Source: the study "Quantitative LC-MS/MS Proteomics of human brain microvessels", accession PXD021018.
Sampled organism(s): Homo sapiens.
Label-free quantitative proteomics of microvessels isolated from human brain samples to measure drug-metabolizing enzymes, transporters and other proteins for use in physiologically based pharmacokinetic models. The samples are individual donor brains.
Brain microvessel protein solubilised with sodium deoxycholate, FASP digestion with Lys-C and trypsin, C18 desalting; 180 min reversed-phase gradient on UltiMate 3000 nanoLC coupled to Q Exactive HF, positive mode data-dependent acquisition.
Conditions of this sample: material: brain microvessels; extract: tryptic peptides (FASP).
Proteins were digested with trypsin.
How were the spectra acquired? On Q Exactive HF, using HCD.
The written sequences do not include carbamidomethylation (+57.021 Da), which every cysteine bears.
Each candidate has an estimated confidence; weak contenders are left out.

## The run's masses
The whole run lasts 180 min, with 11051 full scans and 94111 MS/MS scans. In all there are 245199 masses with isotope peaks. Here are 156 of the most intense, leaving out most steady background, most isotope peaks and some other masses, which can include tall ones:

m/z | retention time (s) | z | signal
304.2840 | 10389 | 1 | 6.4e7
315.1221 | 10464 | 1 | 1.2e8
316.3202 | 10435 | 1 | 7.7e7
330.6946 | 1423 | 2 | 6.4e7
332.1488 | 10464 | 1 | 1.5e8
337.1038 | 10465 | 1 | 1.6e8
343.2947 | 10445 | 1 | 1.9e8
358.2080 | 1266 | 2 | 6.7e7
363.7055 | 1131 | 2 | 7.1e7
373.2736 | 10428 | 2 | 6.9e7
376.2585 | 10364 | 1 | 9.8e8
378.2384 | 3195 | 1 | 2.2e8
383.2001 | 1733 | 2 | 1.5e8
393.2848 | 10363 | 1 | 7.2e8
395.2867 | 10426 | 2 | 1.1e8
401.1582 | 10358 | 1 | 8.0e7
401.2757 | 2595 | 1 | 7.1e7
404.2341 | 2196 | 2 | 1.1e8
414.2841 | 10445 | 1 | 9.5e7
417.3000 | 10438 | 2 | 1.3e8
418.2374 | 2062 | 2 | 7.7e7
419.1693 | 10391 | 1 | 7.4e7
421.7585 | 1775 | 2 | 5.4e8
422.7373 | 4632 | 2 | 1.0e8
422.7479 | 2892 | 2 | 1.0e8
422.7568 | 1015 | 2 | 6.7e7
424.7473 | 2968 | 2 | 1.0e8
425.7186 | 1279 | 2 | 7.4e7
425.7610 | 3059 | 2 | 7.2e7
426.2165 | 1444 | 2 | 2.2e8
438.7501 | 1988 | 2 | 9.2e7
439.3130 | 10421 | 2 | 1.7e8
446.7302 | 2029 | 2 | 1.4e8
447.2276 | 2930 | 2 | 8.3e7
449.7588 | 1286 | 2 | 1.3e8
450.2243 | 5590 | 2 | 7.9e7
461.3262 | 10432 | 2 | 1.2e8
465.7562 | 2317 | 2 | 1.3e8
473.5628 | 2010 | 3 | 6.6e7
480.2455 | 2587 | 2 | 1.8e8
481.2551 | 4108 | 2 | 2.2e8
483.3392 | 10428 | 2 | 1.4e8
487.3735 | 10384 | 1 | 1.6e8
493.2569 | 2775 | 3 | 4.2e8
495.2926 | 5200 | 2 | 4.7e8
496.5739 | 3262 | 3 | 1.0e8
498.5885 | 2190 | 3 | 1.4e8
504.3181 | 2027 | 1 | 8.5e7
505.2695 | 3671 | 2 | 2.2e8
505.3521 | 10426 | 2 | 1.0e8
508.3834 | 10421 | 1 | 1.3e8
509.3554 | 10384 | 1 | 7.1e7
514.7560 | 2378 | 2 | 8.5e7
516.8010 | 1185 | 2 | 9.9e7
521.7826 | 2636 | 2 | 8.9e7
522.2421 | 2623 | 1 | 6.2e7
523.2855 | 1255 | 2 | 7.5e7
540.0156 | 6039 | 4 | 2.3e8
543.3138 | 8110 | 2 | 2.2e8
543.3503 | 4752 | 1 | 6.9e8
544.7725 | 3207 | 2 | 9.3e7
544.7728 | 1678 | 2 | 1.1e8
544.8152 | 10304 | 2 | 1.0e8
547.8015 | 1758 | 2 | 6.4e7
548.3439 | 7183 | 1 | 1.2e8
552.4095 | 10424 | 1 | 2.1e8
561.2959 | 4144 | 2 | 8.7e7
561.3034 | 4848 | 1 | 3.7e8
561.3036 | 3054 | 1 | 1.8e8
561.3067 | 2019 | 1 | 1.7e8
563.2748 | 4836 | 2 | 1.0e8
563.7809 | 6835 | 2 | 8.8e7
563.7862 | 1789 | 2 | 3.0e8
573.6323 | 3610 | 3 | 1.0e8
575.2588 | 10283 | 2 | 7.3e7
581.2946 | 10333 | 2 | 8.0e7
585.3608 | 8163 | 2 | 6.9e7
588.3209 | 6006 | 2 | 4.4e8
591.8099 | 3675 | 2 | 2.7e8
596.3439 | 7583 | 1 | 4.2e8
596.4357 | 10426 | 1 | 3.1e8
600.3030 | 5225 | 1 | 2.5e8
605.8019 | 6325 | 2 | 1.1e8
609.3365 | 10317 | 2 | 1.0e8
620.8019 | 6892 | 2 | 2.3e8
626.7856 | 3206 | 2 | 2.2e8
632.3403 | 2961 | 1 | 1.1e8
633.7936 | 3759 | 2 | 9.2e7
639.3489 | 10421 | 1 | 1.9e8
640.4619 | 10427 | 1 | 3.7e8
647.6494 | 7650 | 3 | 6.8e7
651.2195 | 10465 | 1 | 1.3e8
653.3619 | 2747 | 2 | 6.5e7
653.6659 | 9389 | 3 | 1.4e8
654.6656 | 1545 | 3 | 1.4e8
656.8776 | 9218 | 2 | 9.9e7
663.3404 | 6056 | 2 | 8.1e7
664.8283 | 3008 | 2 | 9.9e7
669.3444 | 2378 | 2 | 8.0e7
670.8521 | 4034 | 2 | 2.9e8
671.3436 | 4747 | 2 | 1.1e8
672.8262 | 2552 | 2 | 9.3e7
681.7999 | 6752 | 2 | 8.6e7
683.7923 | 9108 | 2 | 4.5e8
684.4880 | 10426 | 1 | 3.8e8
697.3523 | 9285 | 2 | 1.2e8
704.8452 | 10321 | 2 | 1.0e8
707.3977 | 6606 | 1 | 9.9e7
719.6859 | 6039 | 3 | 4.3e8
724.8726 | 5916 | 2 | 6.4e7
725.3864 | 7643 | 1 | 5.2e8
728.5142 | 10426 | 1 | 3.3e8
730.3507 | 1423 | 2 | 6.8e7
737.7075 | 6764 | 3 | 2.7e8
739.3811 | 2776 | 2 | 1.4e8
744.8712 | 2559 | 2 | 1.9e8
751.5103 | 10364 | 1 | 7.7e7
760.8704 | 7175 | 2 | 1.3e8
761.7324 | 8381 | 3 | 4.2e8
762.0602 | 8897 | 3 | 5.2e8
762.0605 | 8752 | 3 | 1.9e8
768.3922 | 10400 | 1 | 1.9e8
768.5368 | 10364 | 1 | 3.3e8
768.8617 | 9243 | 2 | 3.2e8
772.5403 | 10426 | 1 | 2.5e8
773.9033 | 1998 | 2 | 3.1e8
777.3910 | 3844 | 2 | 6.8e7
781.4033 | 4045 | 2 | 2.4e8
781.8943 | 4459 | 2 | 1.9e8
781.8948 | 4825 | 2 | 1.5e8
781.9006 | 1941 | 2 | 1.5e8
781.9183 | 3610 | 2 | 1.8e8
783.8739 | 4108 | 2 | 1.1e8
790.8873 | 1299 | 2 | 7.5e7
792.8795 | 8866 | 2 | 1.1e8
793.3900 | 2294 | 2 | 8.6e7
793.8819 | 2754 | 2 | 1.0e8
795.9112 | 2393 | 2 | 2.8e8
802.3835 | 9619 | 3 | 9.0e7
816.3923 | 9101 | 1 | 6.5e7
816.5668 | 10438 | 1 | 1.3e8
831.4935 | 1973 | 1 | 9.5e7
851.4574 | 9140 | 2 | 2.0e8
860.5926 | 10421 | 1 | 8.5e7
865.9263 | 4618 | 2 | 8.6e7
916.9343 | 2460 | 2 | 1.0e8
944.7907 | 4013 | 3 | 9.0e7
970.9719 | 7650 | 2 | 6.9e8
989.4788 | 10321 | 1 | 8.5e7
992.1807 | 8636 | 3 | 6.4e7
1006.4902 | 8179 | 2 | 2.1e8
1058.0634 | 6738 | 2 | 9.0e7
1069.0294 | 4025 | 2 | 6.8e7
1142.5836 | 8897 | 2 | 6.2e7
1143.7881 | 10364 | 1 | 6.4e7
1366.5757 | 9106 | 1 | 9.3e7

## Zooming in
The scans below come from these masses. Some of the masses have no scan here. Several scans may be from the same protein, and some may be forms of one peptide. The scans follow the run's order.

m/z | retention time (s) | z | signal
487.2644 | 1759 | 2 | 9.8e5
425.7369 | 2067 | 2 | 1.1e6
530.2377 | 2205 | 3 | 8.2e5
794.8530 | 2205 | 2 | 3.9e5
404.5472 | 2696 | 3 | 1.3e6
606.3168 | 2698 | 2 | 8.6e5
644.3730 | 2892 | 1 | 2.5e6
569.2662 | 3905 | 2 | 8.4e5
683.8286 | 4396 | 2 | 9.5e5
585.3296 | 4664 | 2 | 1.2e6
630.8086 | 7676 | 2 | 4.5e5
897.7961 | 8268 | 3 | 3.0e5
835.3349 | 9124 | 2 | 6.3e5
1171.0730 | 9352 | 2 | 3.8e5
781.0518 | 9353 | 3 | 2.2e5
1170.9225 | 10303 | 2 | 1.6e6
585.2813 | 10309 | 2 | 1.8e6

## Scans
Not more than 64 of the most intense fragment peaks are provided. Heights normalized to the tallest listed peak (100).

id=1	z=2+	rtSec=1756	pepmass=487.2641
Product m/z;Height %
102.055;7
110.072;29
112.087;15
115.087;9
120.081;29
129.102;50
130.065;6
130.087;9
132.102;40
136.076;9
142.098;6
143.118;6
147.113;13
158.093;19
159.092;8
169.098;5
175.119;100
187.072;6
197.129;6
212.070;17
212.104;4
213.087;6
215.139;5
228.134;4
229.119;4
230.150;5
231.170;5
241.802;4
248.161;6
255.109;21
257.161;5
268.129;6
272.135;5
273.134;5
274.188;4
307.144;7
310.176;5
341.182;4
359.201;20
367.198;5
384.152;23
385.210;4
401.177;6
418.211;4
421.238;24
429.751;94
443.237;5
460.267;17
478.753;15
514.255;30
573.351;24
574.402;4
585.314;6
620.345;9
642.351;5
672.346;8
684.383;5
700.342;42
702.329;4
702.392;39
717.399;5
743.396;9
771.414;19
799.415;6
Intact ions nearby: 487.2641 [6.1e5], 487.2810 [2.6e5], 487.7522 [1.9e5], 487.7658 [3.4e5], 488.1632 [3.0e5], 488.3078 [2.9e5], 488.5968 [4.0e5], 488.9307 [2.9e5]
Rank 1: DRELWVR (99%)
Identified fragments: 102.055: E immonium, 112.087: R-NH3 immonium, 158.093: y1-NH3, 159.092: W immonium, 175.119: y1, 255.109: b2-NH3, 257.161: y2-NH3, 272.135: b2, 274.188: y2, 384.152: b3-NH3, 401.177: b3, 421.238: y6-NH3²⁺, 429.751: y6²⁺, 443.237: y3-NH3, 460.267: y3, 478.753: precursor-NH3²⁺, 573.351: y4, 585.314: int RELW, 672.346: a5, 684.383: y5-H2O, 700.342: b5, 702.392: y5, 771.414: a6, 799.415: b6

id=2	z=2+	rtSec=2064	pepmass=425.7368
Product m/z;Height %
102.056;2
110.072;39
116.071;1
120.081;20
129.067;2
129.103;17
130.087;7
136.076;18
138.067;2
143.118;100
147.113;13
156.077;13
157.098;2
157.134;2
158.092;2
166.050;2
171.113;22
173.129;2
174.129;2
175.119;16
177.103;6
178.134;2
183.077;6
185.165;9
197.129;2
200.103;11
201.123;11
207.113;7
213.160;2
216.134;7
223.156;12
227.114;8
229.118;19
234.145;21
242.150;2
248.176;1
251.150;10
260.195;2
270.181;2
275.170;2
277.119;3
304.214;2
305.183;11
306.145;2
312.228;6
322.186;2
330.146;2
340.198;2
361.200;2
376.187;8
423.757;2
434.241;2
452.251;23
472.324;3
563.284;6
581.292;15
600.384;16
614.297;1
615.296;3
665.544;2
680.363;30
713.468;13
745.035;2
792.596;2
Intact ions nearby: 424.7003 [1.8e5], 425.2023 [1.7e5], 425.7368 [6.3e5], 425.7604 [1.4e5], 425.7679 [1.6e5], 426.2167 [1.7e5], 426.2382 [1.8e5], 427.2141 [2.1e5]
Rank 1: GIVEFASK (99%)
Identified fragments: 102.056: E immonium, 120.081: F immonium, 129.103: y1-H2O, 130.087: y1-NH3, 143.118: a2, 147.113: y1, 171.113: b2, 185.165: int IV-CO, 201.123: int VE-CO, 213.160: int IV, 216.134: y2-H2O, 229.118: int VE, 234.145: y2, 270.181: b3, 277.119: int EF, 305.183: y3, 306.145: int FAS, 376.187: int VEF, 434.241: y4-H2O, 452.251: y4, 563.284: y5-H2O, 581.292: y5, 680.363: y6

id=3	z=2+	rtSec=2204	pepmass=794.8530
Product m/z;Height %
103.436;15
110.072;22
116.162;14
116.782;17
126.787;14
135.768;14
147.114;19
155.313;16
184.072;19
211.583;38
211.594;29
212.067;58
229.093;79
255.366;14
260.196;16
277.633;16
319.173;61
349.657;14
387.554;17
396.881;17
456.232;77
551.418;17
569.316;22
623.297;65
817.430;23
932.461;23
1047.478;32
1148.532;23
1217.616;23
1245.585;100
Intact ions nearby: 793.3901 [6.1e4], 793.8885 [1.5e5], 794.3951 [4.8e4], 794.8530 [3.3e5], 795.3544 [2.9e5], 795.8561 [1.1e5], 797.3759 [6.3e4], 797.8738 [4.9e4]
Rank 1: NNDPTDDFTLHSGR (99%)
Identified fragments: 110.072: H immonium, 212.067: b2-NH3, 229.093: b2, 319.173: y3, 456.232: y4, 569.316: y5, 623.297: y11²⁺, 817.430: y7, 932.461: y8, 1047.478: y9, 1148.532: y10, 1245.585: y11

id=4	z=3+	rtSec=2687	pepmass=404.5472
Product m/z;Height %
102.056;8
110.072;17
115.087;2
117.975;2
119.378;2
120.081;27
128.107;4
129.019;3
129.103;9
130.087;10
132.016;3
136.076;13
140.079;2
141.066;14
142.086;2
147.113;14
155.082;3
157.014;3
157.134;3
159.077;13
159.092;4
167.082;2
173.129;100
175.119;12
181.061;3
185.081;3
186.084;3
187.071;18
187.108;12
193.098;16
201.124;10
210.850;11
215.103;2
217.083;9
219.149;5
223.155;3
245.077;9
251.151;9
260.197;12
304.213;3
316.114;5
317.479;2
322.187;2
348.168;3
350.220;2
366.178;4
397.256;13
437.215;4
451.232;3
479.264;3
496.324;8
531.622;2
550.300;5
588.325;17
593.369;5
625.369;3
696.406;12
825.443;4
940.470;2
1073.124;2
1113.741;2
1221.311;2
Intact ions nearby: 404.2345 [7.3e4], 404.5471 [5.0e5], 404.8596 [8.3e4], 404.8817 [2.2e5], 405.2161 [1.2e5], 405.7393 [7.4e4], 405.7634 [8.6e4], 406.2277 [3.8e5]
Rank 1: SLADEAEVHLK (99%)
Identified fragments: 102.056: E immonium, 110.072: H immonium, 129.103: y1-H2O, 130.087: y1-NH3, 147.113: y1, 159.077: int AD-CO, 173.129: a2, 187.071: int AD, 201.124: b2, 217.083: int DE-CO, 223.155: int HL-CO, 245.077: int DE, 251.151: int HL, 260.197: y2, 316.114: int ADE, 348.168: int EVH-H2O, 350.220: int VHL, 366.178: int EVH, 397.256: y3, 437.215: int AEVH, 479.264: int EVHL, 496.324: y4, 625.369: y5, 696.406: y6, 825.443: y7, 940.470: y8

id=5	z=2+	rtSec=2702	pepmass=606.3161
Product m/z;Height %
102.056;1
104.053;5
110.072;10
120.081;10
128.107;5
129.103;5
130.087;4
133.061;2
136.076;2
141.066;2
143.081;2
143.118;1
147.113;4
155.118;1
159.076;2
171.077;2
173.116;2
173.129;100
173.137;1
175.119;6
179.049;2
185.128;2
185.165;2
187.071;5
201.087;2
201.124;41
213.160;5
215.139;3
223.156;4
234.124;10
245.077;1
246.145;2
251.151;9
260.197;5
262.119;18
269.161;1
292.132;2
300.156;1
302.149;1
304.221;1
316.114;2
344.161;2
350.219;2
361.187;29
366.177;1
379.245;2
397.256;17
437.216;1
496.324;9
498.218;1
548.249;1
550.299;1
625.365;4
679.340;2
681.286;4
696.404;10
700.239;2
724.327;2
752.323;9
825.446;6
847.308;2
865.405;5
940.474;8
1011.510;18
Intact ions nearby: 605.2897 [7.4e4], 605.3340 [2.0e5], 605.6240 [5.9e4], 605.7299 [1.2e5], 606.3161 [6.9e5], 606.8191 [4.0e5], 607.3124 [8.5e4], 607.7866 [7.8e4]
The same neutral mass as scan 4, at another charge and at about the same time. Recurring here: that scan's y1, y2, y3, y4, y5, y6, y7 and y8.
Rank 1: SLADEAEVHLK (99%)
Identified fragments: 102.056: E immonium, 110.072: H immonium, 129.103: y1-H2O, 130.087: y1-NH3, 147.113: y1, 159.076: int AD-CO, 173.129: a2, 185.128: int LA, 187.071: int AD, 201.087: int EA, 201.124: b2, 223.156: int HL-CO, 245.077: int DE, 251.151: int HL, 260.197: y2, 300.156: int LAD, 316.114: int ADE, 350.219: int VHL, 366.177: int EVH, 379.245: y3-H2O, 397.256: y3, 437.216: int AEVH, 496.324: y4, 498.218: b5-H2O, 625.365: y5, 696.404: y6, 825.446: y7, 940.474: y8, 1011.510: y9

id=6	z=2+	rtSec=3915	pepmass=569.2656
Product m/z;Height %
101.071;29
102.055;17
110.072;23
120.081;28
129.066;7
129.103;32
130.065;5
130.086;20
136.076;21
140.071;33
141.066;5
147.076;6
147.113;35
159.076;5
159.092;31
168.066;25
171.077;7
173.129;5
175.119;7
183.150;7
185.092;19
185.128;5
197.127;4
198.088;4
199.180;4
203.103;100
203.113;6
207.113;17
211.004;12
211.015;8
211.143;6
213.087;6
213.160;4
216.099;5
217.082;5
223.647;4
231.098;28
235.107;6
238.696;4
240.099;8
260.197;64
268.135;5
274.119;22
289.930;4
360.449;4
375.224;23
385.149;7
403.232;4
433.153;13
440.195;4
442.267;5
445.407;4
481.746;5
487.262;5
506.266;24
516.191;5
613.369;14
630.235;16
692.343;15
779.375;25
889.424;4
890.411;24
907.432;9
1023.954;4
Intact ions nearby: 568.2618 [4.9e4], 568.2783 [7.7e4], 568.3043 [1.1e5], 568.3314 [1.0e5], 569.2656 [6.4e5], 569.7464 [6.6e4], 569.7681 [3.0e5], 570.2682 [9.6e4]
Rank 1: TEQSWMDLK (99%)
Identified fragments: 101.071: Q immonium, 102.055: E immonium, 129.103: y1-H2O, 130.086: y1-NH3, 147.113: y1, 159.092: W immonium, 198.088: int QS-H2O, 203.103: a2, 213.087: b2-H2O, 216.099: int QS, 231.098: b2, 260.197: y2, 274.119: int SW, 375.224: y3, 433.153: int WMD, 506.266: y4, 692.343: y5, 779.375: y6, 889.424: y7-H2O, 890.411: y7-NH3, 907.432: y7

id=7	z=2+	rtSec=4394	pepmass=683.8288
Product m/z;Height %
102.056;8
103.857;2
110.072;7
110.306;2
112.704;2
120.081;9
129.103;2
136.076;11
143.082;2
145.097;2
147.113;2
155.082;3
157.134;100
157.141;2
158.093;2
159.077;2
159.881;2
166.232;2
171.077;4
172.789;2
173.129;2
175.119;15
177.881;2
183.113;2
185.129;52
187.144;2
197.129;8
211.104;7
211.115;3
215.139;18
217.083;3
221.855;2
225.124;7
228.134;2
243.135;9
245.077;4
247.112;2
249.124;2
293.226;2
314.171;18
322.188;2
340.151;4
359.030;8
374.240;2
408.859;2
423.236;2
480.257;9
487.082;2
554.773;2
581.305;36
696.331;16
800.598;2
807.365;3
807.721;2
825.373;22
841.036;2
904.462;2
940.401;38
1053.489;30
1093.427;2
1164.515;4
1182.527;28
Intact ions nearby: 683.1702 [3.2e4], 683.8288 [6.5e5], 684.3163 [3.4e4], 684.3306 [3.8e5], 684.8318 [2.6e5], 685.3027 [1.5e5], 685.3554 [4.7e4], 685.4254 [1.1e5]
Rank 1: AIELDEDTGTFR (99%)
Identified fragments: 102.056: E immonium, 120.081: F immonium, 157.134: a2, 158.093: y1-NH3, 159.077: int TG, 175.119: y1, 185.129: b2, 215.139: int IE-CO, 217.083: int DT, 225.124: int IE-H2O, 243.135: int IE, 245.077: int DE, 249.124: int TF, 314.171: b3, 322.188: y2, 423.236: y3, 480.257: y4, 581.305: y5, 696.331: y6, 807.365: y7-H2O, 825.373: y7, 940.401: y8, 1053.489: y9, 1164.515: y10-H2O, 1182.527: y10

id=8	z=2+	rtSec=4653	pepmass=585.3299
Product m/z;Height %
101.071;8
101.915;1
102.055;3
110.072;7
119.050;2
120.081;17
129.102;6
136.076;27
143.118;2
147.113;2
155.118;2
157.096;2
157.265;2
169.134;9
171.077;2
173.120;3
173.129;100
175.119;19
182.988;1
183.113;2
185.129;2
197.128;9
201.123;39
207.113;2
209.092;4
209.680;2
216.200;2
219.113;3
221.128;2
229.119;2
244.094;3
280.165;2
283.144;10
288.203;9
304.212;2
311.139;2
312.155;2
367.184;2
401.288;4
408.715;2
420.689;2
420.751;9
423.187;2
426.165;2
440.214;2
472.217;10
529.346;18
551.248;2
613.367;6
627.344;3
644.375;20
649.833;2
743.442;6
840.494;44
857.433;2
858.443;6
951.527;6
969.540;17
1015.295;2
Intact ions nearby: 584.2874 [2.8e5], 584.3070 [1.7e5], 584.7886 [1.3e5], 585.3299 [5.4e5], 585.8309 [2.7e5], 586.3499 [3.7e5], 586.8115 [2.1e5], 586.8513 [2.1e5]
Rank 1: TVEPVDQLLR (99%)
Identified fragments: 101.071: Q immonium, 102.055: E immonium, 169.134: int PV-CO, 173.129: a2, 175.119: y1, 183.113: b2-H2O, 197.128: int PV, 201.123: b2, 229.119: int VE, 244.094: int DQ, 288.203: y2, 312.155: b3-H2O, 401.288: y3, 420.751: y7²⁺, 440.214: int PVDQ, 529.346: y4, 627.344: y5-NH3, 644.375: y5, 743.442: y6, 840.494: y7, 951.527: y8-H2O, 969.540: y8

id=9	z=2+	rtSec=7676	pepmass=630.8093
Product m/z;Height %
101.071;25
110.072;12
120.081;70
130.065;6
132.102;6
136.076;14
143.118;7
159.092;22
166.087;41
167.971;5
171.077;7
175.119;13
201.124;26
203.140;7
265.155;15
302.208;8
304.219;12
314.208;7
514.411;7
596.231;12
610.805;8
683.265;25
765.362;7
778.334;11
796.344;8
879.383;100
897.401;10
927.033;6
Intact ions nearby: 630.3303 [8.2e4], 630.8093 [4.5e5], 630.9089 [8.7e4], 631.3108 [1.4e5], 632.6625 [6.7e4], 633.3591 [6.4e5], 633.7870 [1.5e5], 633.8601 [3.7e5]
Rank 1: DVHEDSLTVVF (99%)
Identified fragments: 110.072: H immonium, 120.081: F immonium, 166.087: y1, 201.124: int SL, 265.155: y2, 314.208: int LTV, 596.231: b5, 683.265: b6, 778.334: b7-H2O, 796.344: b7, 879.383: b8-H2O, 897.401: b8

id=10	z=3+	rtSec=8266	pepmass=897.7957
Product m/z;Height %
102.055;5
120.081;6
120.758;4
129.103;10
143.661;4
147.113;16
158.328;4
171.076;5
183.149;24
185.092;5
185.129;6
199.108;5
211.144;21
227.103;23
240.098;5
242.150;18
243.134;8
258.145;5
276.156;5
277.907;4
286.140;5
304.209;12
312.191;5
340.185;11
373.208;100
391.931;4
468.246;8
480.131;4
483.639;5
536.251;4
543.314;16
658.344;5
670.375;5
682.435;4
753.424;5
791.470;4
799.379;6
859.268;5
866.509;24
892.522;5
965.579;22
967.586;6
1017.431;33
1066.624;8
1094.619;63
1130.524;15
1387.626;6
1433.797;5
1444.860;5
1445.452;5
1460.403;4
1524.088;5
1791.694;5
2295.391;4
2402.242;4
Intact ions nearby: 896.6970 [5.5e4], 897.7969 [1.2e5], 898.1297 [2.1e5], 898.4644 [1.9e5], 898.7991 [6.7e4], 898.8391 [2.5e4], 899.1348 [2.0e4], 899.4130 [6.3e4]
Rank 1: TTTPRPVIVEPLEQLDDEDGLPEK (99%)
Identified fragments: 102.055: E immonium, 129.103: y1-H2O, 147.113: y1, 183.149: int PL-CO, 185.092: b2-H2O, 199.108: int TP, 211.144: int PL, 227.103: int EP, 242.150: int QL, 243.134: int LE, 258.145: y2-H2O, 276.156: y2, 286.140: b3-H2O, 340.185: int EPL, 373.208: y3, 468.246: int PLEQ, 543.314: y5, 658.344: y6, 753.424: b7, 799.379: y14²⁺, 866.509: b8, 965.579: b9, 1017.431: y9, 1066.624: a10, 1094.619: b10, 1130.524: y10, 1387.626: y12, 1433.797: b13

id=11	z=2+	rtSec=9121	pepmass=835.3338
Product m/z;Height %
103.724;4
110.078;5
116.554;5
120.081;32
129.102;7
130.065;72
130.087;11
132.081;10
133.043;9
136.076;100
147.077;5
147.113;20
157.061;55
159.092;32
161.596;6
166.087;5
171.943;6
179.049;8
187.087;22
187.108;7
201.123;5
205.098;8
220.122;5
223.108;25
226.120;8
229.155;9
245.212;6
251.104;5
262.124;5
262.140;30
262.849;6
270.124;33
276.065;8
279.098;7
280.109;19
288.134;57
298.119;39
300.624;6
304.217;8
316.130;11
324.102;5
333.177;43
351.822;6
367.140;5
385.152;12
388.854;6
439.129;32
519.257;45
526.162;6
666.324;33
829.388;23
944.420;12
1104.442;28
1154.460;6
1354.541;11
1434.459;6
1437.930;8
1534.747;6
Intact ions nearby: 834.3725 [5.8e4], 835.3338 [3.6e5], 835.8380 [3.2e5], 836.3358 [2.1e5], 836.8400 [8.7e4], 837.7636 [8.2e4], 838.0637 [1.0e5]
Rank 1: EWSYCDYFWADK (99%)
Identified fragments: 120.081: F immonium, 129.102: y1-H2O, 130.087: y1-NH3, 133.043: C(cam) immonium, 136.076: Y immonium, 147.113: y1, 159.092: W immonium, 223.108: int SY-CO, 251.104: int SY, 262.140: y2, 276.065: int CD, 279.098: int DY, 288.134: a2, 298.119: b2-H2O, 316.130: b2, 324.102: int YC, 333.177: y3, 385.152: b3-H2O, 439.129: int YCD, 519.257: y4, 526.162: int SYCD, 666.324: y5, 829.388: y6, 944.420: y7, 1104.442: y8, 1354.541: y10

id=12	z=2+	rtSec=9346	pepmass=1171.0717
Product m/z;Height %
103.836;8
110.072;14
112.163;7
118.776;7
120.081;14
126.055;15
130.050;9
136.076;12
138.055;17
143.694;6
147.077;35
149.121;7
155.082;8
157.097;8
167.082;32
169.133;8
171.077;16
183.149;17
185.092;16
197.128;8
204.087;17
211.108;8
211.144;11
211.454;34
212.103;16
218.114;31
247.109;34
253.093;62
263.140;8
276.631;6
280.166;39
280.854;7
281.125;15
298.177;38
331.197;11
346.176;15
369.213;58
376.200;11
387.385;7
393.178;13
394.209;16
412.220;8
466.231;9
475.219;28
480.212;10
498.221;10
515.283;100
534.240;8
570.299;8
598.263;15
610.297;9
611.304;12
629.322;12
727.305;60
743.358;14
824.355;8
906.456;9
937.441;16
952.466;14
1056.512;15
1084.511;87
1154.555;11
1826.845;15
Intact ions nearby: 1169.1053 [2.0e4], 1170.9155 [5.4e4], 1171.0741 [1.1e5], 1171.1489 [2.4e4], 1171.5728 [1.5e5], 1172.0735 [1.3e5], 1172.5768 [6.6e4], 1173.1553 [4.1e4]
Rank 1: HDPTFEPLFPSETTLNPSLAQ (99%)
Identified fragments: 110.072: H immonium, 120.081: F immonium, 130.050: y1-NH3, 147.077: y1, 157.097: int PS-CO, 167.082: int PS-H2O, 183.149: int PL-CO, 185.092: int PS, 211.144: int PL, 212.103: int NP, 218.114: y2, 253.093: b2, 280.166: int PSL-H2O, 298.177: int PSL, 331.197: y3, 346.176: int PTF, 369.213: int PSLA, 412.220: int LNPS, 475.219: int PTFE, 515.283: y5, 598.263: b5, 629.322: y6, 727.305: b6, 824.355: b7, 937.441: b8, 1056.512: y10-NH3, 1084.511: b9, 1826.845: b16

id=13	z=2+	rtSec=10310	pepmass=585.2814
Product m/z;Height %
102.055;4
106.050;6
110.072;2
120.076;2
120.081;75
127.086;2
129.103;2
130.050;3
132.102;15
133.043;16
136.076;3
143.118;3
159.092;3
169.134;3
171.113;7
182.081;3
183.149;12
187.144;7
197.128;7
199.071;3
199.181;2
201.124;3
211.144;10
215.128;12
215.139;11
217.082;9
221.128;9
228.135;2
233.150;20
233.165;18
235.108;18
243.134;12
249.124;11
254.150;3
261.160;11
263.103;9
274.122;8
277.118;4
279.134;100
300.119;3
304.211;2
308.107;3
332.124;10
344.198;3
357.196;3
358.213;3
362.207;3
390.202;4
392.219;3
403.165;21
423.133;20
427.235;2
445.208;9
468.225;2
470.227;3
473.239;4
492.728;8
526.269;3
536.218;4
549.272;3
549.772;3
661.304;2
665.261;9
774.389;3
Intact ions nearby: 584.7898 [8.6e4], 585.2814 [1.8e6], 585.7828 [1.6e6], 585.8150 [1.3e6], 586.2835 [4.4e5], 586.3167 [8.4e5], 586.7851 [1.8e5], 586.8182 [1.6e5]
Rank 1: DFCLEILPY (99%)
Identified fragments: 102.055: E immonium, 120.081: F immonium, 133.043: C(cam) immonium, 136.076: Y immonium, 182.081: y1, 183.149: int LP-CO, 211.144: int LP, 215.139: int LE-CO, 235.108: a2, 243.134: int LE, 263.103: b2, 274.122: int CL, 279.134: y2, 308.107: int FC, 392.219: y3, 403.165: int CLE, 423.133: b3, 536.218: b4, 665.261: b5

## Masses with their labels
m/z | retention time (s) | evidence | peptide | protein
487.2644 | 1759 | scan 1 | DRELWVR | GAS7
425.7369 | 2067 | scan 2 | GIVEFASK | SFPQ
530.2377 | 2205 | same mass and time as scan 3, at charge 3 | NNDPTDDFTLHSGR | SUSD2
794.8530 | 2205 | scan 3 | NNDPTDDFTLHSGR | SUSD2
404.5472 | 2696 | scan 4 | SLADEAEVHLK | GAS7
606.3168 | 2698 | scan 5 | SLADEAEVHLK | GAS7
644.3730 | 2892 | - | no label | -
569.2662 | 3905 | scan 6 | TEQSWMDLK | SUSD2
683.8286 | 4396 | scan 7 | AIELDEDTGTFR | FXR1
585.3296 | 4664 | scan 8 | TVEPVDQLLR | GAS7
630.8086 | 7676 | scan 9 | DVHEDSLTVVF | FXR1
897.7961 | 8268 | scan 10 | TTTPRPVIVEPLEQLDDEDGLPEK | SFPQ
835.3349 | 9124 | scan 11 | EWSYCDYFWADK | GAS7
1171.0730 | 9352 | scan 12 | HDPTFEPLFPSETTLNPSLAQ | SUSD2
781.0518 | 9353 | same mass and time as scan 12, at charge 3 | HDPTFEPLFPSETTLNPSLAQ | SUSD2
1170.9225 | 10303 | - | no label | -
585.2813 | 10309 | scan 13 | DFCLEILPY | SUSD2

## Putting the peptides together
- Scans 1, 4, 5, 8 and 11: 4 peptides of Growth arrest-specific protein 7 (GAS7, O60861). These scans cover residues 197-208, 281-291, 440-449 and 456-462 of its 476 residues.
- Scans 2 and 10: 2 peptides of Splicing factor, proline- and glutamine-rich (SFPQ, P23246). These scans cover residues 414-421 and 439-462 of its 707 residues.
- Scans 3, 6, 12 and 13: 4 peptides of Sushi domain-containing protein 2 (SUSD2, Q9UGT4). These scans cover residues 60-68, 539-547, 600-613 and 657-677 of its 822 residues.
- Scans 7 and 9: 2 peptides of RNA-binding protein FXR1 (FXR1, P51114). These scans cover residues 22-32 and 252-263 of its 621 residues.